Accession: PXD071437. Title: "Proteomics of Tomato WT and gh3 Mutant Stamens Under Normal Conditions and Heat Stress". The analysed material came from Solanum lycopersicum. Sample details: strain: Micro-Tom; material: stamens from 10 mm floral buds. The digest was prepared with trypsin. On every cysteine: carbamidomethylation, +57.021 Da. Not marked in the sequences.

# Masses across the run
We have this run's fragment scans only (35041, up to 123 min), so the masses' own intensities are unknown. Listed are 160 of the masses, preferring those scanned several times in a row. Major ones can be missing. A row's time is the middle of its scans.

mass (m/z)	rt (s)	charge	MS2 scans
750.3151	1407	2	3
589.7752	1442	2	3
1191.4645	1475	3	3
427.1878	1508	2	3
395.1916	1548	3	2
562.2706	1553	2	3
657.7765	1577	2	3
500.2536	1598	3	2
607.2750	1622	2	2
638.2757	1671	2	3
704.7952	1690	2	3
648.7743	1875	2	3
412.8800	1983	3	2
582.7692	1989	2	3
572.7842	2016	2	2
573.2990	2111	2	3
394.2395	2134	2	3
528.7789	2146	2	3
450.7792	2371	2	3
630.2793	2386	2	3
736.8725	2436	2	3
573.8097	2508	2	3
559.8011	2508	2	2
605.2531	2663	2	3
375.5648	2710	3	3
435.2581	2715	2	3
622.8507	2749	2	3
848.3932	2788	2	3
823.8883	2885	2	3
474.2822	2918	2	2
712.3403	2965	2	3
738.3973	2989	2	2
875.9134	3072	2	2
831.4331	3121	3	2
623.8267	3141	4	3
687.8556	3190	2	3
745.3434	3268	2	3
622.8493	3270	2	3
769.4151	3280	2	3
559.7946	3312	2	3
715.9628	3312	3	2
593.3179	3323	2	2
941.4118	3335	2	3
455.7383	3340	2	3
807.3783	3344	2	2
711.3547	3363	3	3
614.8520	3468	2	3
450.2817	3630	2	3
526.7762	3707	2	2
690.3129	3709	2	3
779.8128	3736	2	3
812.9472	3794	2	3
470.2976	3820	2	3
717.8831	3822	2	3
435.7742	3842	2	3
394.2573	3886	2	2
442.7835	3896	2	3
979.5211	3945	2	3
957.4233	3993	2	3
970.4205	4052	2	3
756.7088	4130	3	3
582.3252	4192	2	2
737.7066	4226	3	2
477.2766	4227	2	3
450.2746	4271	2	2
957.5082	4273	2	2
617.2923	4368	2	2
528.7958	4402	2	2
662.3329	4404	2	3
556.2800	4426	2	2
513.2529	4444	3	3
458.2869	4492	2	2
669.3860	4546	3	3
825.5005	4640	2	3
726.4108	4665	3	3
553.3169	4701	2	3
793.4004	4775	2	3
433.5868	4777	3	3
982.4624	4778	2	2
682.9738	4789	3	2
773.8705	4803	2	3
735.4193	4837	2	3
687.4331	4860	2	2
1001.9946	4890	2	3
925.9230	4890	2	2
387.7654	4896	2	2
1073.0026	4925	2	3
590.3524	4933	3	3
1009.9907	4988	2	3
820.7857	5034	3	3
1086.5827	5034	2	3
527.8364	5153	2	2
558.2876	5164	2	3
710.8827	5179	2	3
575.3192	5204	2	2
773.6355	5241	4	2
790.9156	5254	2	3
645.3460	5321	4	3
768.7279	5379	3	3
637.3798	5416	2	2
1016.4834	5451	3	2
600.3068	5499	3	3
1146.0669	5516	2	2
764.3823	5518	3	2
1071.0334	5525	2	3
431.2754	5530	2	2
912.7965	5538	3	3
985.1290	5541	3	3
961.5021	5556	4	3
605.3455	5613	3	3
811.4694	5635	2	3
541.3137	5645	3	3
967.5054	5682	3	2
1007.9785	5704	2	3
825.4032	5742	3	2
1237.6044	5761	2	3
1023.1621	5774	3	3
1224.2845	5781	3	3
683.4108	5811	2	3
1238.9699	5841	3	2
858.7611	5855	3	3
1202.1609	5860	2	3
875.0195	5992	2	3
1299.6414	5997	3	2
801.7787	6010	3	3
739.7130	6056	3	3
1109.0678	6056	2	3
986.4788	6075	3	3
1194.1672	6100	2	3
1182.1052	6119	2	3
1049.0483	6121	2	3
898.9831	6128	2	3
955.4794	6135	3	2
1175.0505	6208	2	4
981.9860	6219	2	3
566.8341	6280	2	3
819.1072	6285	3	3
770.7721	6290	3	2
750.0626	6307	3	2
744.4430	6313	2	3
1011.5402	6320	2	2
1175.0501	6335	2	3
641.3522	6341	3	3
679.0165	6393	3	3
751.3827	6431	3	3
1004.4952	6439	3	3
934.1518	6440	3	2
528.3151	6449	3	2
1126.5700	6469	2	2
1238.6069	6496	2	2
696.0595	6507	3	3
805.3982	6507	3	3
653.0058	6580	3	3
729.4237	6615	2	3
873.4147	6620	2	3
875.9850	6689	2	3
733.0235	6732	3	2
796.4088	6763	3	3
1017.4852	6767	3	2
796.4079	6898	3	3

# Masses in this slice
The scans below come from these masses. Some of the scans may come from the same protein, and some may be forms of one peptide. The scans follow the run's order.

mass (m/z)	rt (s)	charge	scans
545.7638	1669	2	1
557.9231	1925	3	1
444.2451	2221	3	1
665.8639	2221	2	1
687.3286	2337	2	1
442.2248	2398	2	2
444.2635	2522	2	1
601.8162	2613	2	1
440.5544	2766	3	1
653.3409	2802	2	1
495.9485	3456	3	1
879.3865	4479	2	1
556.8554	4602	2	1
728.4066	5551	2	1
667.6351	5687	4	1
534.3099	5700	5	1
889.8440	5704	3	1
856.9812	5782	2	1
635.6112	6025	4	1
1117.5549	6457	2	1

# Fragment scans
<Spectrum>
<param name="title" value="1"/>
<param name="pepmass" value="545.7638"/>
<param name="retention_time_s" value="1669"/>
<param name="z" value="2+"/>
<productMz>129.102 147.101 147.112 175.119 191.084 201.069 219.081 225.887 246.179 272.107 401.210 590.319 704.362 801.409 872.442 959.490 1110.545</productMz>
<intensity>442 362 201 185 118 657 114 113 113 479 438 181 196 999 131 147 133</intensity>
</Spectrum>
Annotation: y1-H2O (129.102), y1 (147.112), a2 (191.084), b2-H2O (201.069), b2 (219.081), y2 (246.179), b3-H2O (272.107), y8++ (401.210), y6 (590.319), y7 (704.362), y8 (801.409), y9 (872.442), y10 (959.490)
ID: MSAPNGGTEVK, probability 99%

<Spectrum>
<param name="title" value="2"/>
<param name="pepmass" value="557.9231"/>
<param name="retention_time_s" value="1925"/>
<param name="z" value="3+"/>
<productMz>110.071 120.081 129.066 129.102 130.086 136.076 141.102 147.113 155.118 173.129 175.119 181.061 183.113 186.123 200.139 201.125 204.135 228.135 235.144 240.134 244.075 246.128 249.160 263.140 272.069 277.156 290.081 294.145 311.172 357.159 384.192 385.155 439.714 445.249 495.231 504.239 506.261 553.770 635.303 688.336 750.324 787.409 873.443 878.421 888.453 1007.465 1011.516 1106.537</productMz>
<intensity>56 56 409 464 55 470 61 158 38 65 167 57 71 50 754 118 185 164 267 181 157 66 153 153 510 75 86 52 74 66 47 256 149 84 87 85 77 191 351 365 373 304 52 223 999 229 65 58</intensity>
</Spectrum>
Annotation: y1-H2O (129.102), y1-NH3 (130.086), Imm-Y (136.076), y1 (147.113), y2-H2O (186.123), y2 (204.135), b2-H2O (272.069), b2 (290.081), b3-H2O (385.155), y8++ (439.714), y9-H2O++ (495.231), y9++ (504.239), y5 (506.261), y10++ (553.770), y6 (635.303), y7 (750.324), y8 (878.421), y9 (1007.465), y10 (1106.537)
ID: ECLYVEKDESSQGK, probability 99%
Probably co-isolated: NITVNEAQAR, 2+, precursor 558.29. Ions: y1 (175.119), b2 (228.135), y4 (445.249), y6 (688.336), y7 (787.409), y8 (888.453)

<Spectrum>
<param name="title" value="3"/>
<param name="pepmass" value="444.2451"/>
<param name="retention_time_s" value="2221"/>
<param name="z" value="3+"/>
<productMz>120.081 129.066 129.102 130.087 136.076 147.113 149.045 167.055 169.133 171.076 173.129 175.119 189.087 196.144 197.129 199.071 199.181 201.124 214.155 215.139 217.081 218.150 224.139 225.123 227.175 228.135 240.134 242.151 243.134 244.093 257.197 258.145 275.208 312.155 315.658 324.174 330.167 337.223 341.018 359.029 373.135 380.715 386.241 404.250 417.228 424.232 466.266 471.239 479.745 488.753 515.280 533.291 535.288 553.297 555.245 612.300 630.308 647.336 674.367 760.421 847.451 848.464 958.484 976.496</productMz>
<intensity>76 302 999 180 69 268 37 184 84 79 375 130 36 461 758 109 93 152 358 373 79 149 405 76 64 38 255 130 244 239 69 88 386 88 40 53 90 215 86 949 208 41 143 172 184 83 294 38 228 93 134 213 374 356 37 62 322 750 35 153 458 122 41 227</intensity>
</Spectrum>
Annotation: y1-H2O (129.102), y1-NH3 (130.087), y1 (147.113), internal-SI-CO (173.129), internal-ES-CO (189.087), internal-ES-H2O (199.071), internal-II-CO (199.181), internal-SI (201.124), a2 (214.155), internal-IE-CO (215.139), internal-ES (217.081), b2-H2O (224.139), b2-NH3 (225.123), internal-II (227.175), internal-IN (228.135), b2 (242.151), internal-IE (243.134), internal-NE (244.093), y2-H2O (257.197), y4-H2O++ (258.145), y2 (275.208), internal-IES-H2O (312.155), y5-NH3++ (315.658), y5++ (324.174), internal-IES (330.167), b3-H2O (337.223), internal-NEE (373.135), y6++ (380.715), y3-H2O (386.241), y3 (404.250), y7++ (424.232), b4-H2O (466.266), y8-H2O++ (479.745), y8++ (488.753), y4-H2O (515.280), y4 (533.291), b5-H2O (553.297), y5-NH3 (630.308), y5 (647.336), y6 (760.421), y7 (847.451), y8-H2O (958.484), y8 (976.496)
ID: QIIESINEEKK, probability 99%

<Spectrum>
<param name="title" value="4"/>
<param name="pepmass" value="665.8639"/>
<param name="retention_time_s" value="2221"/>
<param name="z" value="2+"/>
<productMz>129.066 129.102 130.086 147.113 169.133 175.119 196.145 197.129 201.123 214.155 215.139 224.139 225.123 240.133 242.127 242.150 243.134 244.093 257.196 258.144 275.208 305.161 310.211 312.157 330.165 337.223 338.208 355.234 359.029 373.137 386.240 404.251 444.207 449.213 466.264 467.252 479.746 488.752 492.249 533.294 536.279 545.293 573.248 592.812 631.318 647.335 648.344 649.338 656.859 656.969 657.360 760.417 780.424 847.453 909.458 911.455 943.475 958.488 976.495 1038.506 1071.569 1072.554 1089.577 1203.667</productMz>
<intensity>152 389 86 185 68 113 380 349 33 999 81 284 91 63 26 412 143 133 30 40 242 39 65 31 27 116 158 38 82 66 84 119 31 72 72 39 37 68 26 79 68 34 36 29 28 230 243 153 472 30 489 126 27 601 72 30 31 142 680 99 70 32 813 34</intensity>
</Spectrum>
The same neutral mass as scan 3, at another charge and at about the same time. Recurring here: that scan's y2, y3, y4, y5, y6, y7, y8 and y8++.
Annotation: y1-H2O (129.102), y1-NH3 (130.086), y1 (147.113), internal-SI (201.123), a2 (214.155), internal-IE-CO (215.139), b2-H2O (224.139), b2-NH3 (225.123), internal-EK-H2O (240.133), b2 (242.150), internal-IE (243.134), internal-NE (244.093), y2-H2O (257.196), internal-EK (258.144), y2 (275.208), internal-IES-H2O (312.157), internal-IES (330.165), b3-H2O (337.223), b3-NH3 (338.208), b3 (355.234), internal-NEE (373.137), y3-H2O (386.240), y3 (404.251), internal-ESIN (444.207), b4-H2O (466.264), b4-NH3 (467.252), y8-H2O++ (479.746), y8++ (488.752), y4 (533.294), y9++ (545.293), b10++ (592.812), y5 (647.335), precursor-H2O++ (656.859), precursor-H2O++ M+1 (657.360), y6 (760.417), b7-H2O (780.424), y7 (847.453), y8-H2O (958.488), y8 (976.495), b9-H2O (1038.506), y9-H2O (1071.569), y9-NH3 (1072.554), y9 (1089.577)
ID: QIIESINEEKK, probability 99%

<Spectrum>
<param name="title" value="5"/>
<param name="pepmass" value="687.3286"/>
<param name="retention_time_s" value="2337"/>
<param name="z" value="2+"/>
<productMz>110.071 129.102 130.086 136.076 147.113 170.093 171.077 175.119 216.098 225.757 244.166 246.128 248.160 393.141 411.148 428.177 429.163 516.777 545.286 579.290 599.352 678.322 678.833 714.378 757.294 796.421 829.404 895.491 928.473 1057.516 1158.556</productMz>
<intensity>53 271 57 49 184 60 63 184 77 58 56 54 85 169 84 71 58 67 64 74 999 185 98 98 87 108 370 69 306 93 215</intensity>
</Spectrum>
Annotation: y1 (175.119), b2 (216.098), b4-H2O (428.177), b4-NH3 (429.163), y5 (599.352), precursor-H2O++ (678.322), y6 (714.378), b7-H2O (757.294), y7 (829.404), y8 (928.473), y9 (1057.516), y10 (1158.556)
ID: QSTEVDDPVVER, probability 99%

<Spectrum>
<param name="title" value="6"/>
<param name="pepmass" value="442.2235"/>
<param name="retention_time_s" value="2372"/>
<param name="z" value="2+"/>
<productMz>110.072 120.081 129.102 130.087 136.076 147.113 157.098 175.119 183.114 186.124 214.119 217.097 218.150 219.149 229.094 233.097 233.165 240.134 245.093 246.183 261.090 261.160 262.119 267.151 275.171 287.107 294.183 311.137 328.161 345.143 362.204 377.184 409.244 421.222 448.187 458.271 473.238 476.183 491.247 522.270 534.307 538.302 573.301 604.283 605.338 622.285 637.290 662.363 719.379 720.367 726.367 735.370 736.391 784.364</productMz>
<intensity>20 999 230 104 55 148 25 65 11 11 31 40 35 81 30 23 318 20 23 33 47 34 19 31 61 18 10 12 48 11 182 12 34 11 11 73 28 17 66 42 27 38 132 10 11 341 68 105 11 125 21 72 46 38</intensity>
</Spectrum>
Annotation: -
ID: no peptide assigned

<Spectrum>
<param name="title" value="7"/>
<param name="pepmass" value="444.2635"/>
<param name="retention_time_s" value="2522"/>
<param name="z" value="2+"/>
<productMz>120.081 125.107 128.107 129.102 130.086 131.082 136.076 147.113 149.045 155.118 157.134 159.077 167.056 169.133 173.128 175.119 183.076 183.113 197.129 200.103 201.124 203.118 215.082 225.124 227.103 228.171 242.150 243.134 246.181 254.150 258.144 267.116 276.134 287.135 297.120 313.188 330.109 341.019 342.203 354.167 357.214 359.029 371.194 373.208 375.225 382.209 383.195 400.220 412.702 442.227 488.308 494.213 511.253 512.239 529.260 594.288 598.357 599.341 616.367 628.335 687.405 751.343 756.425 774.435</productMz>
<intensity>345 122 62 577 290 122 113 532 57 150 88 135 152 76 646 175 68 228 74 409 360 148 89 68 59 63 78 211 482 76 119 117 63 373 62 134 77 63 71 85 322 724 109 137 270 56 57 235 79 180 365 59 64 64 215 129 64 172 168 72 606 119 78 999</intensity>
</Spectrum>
Annotation: y1-H2O (129.102), y1-NH3 (130.086), internal-SA-CO (131.082), y1 (147.113), internal-SA (159.077), a2 (173.128), b2-H2O (183.113), internal-AQ (200.103), b2 (201.124), internal-IE-H2O (225.124), y2-H2O (228.171), internal-QI (242.150), internal-IE (243.134), y2 (246.181), b3-H2O (254.150), internal-SAQ (287.135), internal-AQI (313.188), internal-IEV (342.203), y3-H2O (357.214), internal-QIE (371.194), y3 (375.225), b4-H2O (382.209), b4-NH3 (383.195), b4 (400.220), internal-AQIE (442.227), y4 (488.308), y5-H2O (598.357), y5-NH3 (599.341), y5 (616.367), y6 (687.405), y7-H2O (756.425), y7 (774.435)
ID: LSAQIEVK, probability 99%

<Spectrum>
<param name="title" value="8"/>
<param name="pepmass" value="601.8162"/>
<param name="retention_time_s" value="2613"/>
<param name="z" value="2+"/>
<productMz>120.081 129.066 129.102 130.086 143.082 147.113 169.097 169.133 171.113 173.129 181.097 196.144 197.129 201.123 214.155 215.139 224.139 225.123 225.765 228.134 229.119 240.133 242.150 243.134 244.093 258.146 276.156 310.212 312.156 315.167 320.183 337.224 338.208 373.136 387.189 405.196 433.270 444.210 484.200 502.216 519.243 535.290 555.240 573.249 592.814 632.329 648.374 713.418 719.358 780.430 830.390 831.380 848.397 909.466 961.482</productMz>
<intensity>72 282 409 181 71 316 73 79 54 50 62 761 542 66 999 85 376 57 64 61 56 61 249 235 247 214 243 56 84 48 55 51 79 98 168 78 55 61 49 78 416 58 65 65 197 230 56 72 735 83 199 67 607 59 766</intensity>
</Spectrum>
Compared with scan 4, this peptide measures about 128.10 Da lighter. The peaks in common include that scan's b2 and y1. Shifted by that mass: scan 4's y3 to 276.156 (y2 here), y4 to 405.196 (y3 here), y5 to 519.243 (y4 here), y6 to 632.329 (y5 here), y7 to 719.358 (y6 here).
Annotation: y1-H2O (129.102), y1-NH3 (130.086), y1 (147.113), internal-SI-CO (173.129), internal-SI (201.123), a2 (214.155), internal-IE-CO (215.139), b2-H2O (224.139), b2-NH3 (225.123), internal-IN (228.134), b2 (242.150), internal-IE (243.134), internal-NE (244.093), y2-H2O (258.146), y2 (276.156), internal-SIN (315.167), b3-H2O (337.224), b3-NH3 (338.208), internal-NEE (373.136), y3-H2O (387.189), y3 (405.196), internal-ESIN (444.210), y4-NH3 (502.216), y4 (519.243), precursor-H2O++ (592.814), y5 (632.329), y6 (719.358), b7-H2O (780.430), y7-H2O (830.390), y7-NH3 (831.380), y7 (848.397), b8-H2O (909.466), y8 (961.482)
ID: QIIESINEEK, probability 99%

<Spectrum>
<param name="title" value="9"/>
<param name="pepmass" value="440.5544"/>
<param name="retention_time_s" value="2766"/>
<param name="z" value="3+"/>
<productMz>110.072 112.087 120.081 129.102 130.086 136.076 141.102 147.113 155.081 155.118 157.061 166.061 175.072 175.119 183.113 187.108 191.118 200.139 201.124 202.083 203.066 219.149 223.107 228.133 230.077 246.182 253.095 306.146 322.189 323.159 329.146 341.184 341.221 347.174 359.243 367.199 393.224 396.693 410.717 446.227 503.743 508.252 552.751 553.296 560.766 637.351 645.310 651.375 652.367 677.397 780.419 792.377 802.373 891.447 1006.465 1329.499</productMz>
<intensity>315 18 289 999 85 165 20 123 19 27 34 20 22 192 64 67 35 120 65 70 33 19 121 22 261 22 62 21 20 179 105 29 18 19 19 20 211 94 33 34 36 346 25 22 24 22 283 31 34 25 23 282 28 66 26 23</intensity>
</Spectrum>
Annotation: Imm-H (110.072), Imm-R-NH3 (112.087), Imm-F (120.081), y1 (175.119), b2-NH3 (183.113), b2 (200.139), internal-ND-CO (202.083), internal-ND (230.077), internal-HD (253.095), y2 (322.189), y5++ (323.159), internal-NDV (329.146), y3 (393.224), y6++ (396.693), y7++ (446.227), y8++ (503.743), y4 (508.252), y9++ (560.766), y5 (645.310), y6 (792.377), y7 (891.447), y8 (1006.465)
ID: AKNDVFHDAFR, probability 99%

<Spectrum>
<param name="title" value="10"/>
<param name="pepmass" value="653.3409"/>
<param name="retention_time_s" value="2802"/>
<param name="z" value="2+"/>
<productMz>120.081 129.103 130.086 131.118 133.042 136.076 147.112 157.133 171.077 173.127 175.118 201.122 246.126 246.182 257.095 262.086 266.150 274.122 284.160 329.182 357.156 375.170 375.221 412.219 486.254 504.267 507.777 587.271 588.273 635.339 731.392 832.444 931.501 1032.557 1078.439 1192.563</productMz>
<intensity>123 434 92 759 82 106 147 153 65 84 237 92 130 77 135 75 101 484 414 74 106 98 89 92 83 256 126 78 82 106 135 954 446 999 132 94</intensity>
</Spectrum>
Annotation: y1-H2O (129.103), y1-NH3 (130.086), Imm-C(cam) (133.042), y1 (147.112), internal-TV-CO (173.127), internal-TV (201.122), a2 (246.126), y2 (246.182), internal-CT (262.086), b2 (274.122), internal-VTQ (329.182), b3-H2O (357.156), b3 (375.170), y3 (375.221), y4-H2O (486.254), y4 (504.267), y9-H2O++ (507.777), y6 (731.392), y7 (832.444), y8 (931.501), y9 (1032.557)
ID: LCTVTQVEEVK, probability 99%

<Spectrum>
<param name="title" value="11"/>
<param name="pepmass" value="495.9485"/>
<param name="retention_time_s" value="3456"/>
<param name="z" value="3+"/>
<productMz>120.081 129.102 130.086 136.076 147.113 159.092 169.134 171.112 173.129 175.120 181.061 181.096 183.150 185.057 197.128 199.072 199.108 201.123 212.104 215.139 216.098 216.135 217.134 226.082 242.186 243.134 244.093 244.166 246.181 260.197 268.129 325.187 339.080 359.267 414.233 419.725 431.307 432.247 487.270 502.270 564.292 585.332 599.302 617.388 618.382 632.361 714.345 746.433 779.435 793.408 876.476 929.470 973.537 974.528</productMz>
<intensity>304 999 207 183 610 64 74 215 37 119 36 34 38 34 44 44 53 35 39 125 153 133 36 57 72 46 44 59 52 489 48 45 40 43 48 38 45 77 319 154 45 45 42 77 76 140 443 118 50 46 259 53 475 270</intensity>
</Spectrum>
Annotation: Imm-F (120.081), y1-H2O (129.102), y1-NH3 (130.086), y1 (147.113), a2 (169.134), internal-PT-CO (171.112), internal-TV-CO (173.129), internal-PT-H2O (181.096), b2 (197.128), internal-PT (199.108), internal-TV (201.123), internal-SK (216.135), y2-H2O (242.186), y2 (260.197), y4-H2O (414.233), y4 (432.247), y9++ (487.270), y6 (632.361), y7 (779.435), y8 (876.476), y9 (973.537)
ID: VPTSKPPFTVGDIK, probability 99%

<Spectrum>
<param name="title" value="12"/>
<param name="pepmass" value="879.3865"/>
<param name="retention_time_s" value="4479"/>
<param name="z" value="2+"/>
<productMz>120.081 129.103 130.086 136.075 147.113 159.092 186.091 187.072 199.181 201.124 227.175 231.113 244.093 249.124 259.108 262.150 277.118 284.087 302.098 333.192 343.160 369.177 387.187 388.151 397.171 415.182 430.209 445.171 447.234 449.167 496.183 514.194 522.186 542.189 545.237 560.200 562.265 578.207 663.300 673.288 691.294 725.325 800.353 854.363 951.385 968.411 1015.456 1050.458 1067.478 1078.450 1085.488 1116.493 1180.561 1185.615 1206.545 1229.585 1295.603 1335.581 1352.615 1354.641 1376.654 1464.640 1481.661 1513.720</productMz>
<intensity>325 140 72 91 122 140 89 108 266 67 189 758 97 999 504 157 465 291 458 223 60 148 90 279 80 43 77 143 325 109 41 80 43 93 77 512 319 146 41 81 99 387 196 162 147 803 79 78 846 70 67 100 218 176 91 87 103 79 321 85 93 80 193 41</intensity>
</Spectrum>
Annotation: Imm-F (120.081), y1-H2O (129.103), y1-NH3 (130.086), Imm-Y (136.075), y1 (147.113), Imm-W (159.092), internal-EG (187.072), internal-NE (244.093), a2 (249.124), b2-H2O (259.108), b2 (277.118), internal-EGD-H2O (284.087), internal-EGD (302.098), y2 (333.192), internal-VNE (343.160), b3-H2O (388.151), internal-EGDI (415.182), y3-NH3 (430.209), b4-H2O (445.171), y3 (447.234), internal-FEGD (449.167), internal-NEYD (522.186), y4-NH3 (545.237), b5-H2O (560.200), y4 (562.265), b5 (578.207), a6 (663.300), b6-H2O (673.288), b6 (691.294), y5 (725.325), y6 (854.363), y7-NH3 (951.385), y7 (968.411), y8-NH3 (1050.458), y8 (1067.478), y9 (1180.561), y10 (1295.603), y11-NH3 (1335.581), y11 (1352.615), y12-NH3 (1464.640), y12 (1481.661)
ID: EFEGDIVNEYDNWK, probability 99%
Probably co-isolated: IIIESNNNPEHFLTTNPYYDSR, 3+, precursor 879.76. Ions: b2 (227.175), y2 (262.150), y6 (800.353), y9 (1116.493), y10 (1229.585), y11 (1376.654)

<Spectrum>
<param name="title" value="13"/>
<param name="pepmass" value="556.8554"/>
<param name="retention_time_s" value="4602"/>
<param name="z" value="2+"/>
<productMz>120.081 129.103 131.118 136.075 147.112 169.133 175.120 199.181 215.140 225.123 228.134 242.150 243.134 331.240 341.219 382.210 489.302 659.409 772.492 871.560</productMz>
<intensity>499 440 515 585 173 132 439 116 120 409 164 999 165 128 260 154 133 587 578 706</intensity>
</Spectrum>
Annotation: y1-H2O (129.103), y1 (147.112), b2-NH3 (225.123), internal-QV (228.134), b2 (242.150), b3 (341.219), y5 (489.302), y7 (659.409), y8 (772.492), y9 (871.560)
ID: LQVLGLGTALK, probability 99%

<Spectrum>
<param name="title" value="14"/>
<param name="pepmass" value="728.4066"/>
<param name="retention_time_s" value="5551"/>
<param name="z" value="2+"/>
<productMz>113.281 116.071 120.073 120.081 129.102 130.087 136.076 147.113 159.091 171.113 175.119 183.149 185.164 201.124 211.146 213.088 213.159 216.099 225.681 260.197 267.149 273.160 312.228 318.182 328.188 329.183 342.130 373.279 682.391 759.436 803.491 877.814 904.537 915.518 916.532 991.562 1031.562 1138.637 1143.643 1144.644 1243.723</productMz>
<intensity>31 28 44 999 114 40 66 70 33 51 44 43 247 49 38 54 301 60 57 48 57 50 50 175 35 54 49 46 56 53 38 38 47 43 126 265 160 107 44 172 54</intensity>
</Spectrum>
Annotation: Imm-F (120.081), y1-H2O (129.102), y1-NH3 (130.087), y1 (147.113), b2 (171.113), y2 (260.197), b3 (318.182), y3 (373.279), y7 (803.491), y8 (904.537), y9 (991.562), y10 (1138.637)
ID: IGFFSTESTLILK, probability 99%

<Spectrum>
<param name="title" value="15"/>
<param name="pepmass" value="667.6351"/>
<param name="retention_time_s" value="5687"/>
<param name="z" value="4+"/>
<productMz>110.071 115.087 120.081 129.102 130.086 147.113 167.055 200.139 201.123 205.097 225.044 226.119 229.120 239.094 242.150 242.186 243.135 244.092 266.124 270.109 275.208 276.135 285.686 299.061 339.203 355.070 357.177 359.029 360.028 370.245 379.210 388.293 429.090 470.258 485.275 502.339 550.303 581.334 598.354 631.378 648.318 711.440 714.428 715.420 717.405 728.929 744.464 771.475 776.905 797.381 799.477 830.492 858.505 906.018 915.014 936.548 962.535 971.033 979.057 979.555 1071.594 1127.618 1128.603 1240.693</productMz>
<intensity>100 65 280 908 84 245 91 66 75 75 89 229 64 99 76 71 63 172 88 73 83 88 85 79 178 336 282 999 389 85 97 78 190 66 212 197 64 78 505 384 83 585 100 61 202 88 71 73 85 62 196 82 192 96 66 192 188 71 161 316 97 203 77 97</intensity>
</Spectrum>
Annotation: Imm-H (110.071), y1-H2O (129.102), y1-NH3 (130.086), y1 (147.113), b2 (242.186), internal-GPD (270.109), y2 (275.208), internal-LPQ (339.203), internal-LQD (357.177), b3 (370.245), internal-IHQ (379.210), y3 (388.293), internal-LQDI (470.258), b4 (485.275), y4 (502.339), b5-NH3 (581.334), b5 (598.354), y5 (631.378), b6 (711.440), b12++ (714.428), internal-PQIIHQ (717.405), y6 (744.464), b14++ (799.477), y7 (858.505), b8 (936.548), b17++ (962.535), y17++ (979.057), y17++ M+1 (979.555), y10 (1127.618), y11 (1240.693)
ID: KLQDILPQIIHQLGPDNLENLKK, probability 99%

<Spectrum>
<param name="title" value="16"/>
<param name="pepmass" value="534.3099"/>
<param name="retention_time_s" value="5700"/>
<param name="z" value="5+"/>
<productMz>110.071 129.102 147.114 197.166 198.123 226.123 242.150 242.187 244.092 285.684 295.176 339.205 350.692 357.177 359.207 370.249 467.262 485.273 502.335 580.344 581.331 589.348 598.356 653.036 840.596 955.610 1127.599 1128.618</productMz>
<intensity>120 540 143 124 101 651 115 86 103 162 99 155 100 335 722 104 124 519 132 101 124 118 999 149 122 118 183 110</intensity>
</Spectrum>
Same neutral mass as scan 15, in a different charge state and at about the same time. Recurring here: that scan's b2, b3, b4, b5, y1, y4 and y10.
Annotation: Imm-H (110.071), y1-H2O (129.102), y1 (147.114), internal-LQ (242.150), b2 (242.187), internal-QD (244.092), internal-LPQ (339.205), internal-LQD (357.177), b3 (370.249), b4-H2O (467.262), b4 (485.273), y4 (502.335), b5-H2O (580.344), b5-NH3 (581.331), internal-PQIIH (589.348), b5 (598.356), y17+++ (653.036), y10 (1127.599)
ID: KLQDILPQIIHQLGPDNLENLKK, probability 90%

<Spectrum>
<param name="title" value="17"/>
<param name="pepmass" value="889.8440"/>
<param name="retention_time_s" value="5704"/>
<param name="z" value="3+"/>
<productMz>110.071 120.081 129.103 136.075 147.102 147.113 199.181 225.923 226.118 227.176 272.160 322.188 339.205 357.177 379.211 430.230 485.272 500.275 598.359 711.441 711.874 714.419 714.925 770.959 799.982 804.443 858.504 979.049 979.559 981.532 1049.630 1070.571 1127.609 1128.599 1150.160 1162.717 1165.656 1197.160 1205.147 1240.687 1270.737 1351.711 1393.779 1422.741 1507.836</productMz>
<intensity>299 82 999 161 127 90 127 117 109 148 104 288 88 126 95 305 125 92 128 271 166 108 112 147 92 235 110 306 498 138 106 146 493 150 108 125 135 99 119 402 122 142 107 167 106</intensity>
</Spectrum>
Same neutral mass as scan 15, in a different charge state and at about the same time. The peaks in common include that scan's b5, b6, b12++, y1, y7, y10, y11 and y17++.
Annotation: Imm-H (110.071), y1-H2O (129.103), y1 (147.113), internal-LPQ (339.205), internal-LQD (357.177), internal-IHQ (379.211), b4 (485.272), b5 (598.359), b6 (711.441), b12++ (714.419), b12++ M+1 (714.925), b13++ (770.959), y7 (858.504), y17++ (979.049), b9 (1049.630), y9 (1070.571), y10 (1127.609), b10 (1162.717), b21++ (1197.160), y21-NH3++ (1205.147), y11 (1240.687), y12-NH3 (1351.711)
ID: KLQDILPQIIHQLGPDNLENLKK, probability 99%

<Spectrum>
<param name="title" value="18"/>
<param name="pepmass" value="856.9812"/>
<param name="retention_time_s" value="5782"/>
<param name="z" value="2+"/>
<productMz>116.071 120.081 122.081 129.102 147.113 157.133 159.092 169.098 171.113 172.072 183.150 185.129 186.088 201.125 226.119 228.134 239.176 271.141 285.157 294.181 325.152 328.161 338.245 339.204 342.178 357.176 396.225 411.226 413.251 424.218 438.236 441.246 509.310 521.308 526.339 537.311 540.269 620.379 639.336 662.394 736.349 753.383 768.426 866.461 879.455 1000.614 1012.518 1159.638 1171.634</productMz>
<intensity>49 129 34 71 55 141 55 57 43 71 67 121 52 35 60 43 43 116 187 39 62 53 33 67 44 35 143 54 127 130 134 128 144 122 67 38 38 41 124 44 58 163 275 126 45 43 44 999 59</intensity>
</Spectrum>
Annotation: Imm-F (120.081), y1-H2O (129.102), y1 (147.113), b2 (171.113), internal-GVN (271.141), internal-NGI (285.157), y2 (294.181), internal-GVNG (328.161), internal-GIPA (339.204), internal-PAIE (411.226), a5 (413.251), b5-NH3 (424.218), b5 (441.246), y4 (521.308), internal-PAIEE (540.269), y5 (620.379), internal-PAIEEV (639.336), y10 (1159.638)
ID: IGVNGIPAIEEVNIFK, probability 90%

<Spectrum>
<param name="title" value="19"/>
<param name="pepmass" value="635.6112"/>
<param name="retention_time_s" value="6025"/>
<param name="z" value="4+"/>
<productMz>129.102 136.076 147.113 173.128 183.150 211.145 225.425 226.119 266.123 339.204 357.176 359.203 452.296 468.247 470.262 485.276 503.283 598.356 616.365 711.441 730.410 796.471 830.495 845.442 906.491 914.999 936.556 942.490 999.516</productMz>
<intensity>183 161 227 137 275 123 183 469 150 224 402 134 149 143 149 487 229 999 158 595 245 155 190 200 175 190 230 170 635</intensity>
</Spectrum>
Compared with scan 17, this peptide measures about 128.09 Da lighter. Recurring here: that scan's b4, b5, b6 and y1. Shifted by that mass, divided by the ion's charge: scan 17's y7 to 730.410 (y6 here), y9 to 942.490 (y8 here), y10 to 999.516 (y9 here), y17++ to 914.999 (y16++ here).
Annotation: y1-H2O (129.102), y1 (147.113), internal-LP-CO (183.150), internal-LP (211.145), internal-PQ (226.119), internal-HQ (266.123), internal-LPQ (339.204), internal-LQD (357.176), b4-NH3 (468.247), internal-LQDI (470.262), b4 (485.276), y4 (503.283), b5 (598.356), y5 (616.365), b6 (711.441), y6 (730.410), y7 (845.442), y16-NH3++ (906.491), y16++ (914.999), b8 (936.556), y8 (942.490), y9 (999.516)
ID: KLQDILPQIIHQLGPDNLENLK, probability 99%

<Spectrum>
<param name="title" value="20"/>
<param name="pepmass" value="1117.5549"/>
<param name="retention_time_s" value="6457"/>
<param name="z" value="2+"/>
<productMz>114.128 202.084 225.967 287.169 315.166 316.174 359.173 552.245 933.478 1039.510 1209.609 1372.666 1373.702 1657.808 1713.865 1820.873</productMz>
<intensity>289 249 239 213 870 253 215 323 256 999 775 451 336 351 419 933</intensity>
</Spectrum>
Annotation: b2 (202.084), a3 (287.169), b3 (315.166), y9 (1039.510), y11 (1209.609), y12 (1372.666), y15 (1657.808), y16 (1820.873)
ID: NSLVYGDLYGISEEASTIFR, probability 90%

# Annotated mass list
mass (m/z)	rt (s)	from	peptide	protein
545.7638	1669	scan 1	MSAPNGGTEVK	Uncharacterized protein (A0A3Q7ER86)
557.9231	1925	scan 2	ECLYVEKDESSQGK	Uncharacterized protein (A0A3Q7ER86)
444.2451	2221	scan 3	QIIESINEEKK	Nascent polypeptide-associated complex subunit beta (A0A3Q7H7R1)
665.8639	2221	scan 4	QIIESINEEKK	Nascent polypeptide-associated complex subunit beta (A0A3Q7H7R1)
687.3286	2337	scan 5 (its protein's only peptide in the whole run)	QSTEVDDPVVER	C2H2-type domain-containing protein (A0A3Q7IA80) (rests on one peptide)
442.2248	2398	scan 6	unknown	-
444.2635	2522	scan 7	LSAQIEVK	Nascent polypeptide-associated complex subunit beta (A0A3Q7H7R1)
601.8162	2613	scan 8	QIIESINEEK	Nascent polypeptide-associated complex subunit beta (A0A3Q7H7R1)
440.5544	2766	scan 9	AKNDVFHDAFR	Nascent polypeptide-associated complex subunit beta (A0A3Q7H7R1)
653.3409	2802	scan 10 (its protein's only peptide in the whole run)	LCTVTQVEEVK	Peptide transporter (A0A3Q7HYC0) (rests on one peptide)
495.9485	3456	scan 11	VPTSKPPFTVGDIK	Uncharacterized protein (A0A3Q7ER86)
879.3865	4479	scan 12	EFEGDIVNEYDNWK	Nascent polypeptide-associated complex subunit beta (A0A3Q7H7R1)
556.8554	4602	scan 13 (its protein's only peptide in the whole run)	LQVLGLGTALK	Endoplasmic reticulum oxidoreductin-1 (A0A3Q7HDR2) (rests on one peptide)
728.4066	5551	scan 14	IGFFSTESTLILK	Uncharacterized protein (A0A3Q7H8R6)
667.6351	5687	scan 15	KLQDILPQIIHQLGPDNLENLKK	Nascent polypeptide-associated complex subunit beta (A0A3Q7H7R1)
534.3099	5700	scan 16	KLQDILPQIIHQLGPDNLENLKK	Nascent polypeptide-associated complex subunit beta (A0A3Q7H7R1)
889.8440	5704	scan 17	KLQDILPQIIHQLGPDNLENLKK	Nascent polypeptide-associated complex subunit beta (A0A3Q7H7R1)
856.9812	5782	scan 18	IGVNGIPAIEEVNIFK	Nascent polypeptide-associated complex subunit beta (A0A3Q7H7R1)
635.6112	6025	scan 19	KLQDILPQIIHQLGPDNLENLK	Nascent polypeptide-associated complex subunit beta (A0A3Q7H7R1)
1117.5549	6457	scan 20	NSLVYGDLYGISEEASTIFR	Uncharacterized protein (A0A3Q7H8R6)

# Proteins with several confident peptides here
- Scans 1, 2 and 11: 3 peptides of Uncharacterized protein (LOC101259966, A0A3Q7ER86). These scans cover residues 7-17, 24-37 and 361-374 of its 383 residues.
- Scans 3, 4, 7, 8, 9, 12, 15, 16, 17, 18 and 19: 8 peptides of Nascent polypeptide-associated complex subunit beta (A0A3Q7H7R1). These scans cover residues 7-25, 71-81, 87-100, 210-225 and 256-278 of its 326 residues.
- Scans 14 and 20: 2 peptides of Uncharacterized protein (LOC101261722, A0A3Q7H8R6). These scans cover residues 815-834 and 852-864 of its 1049 residues.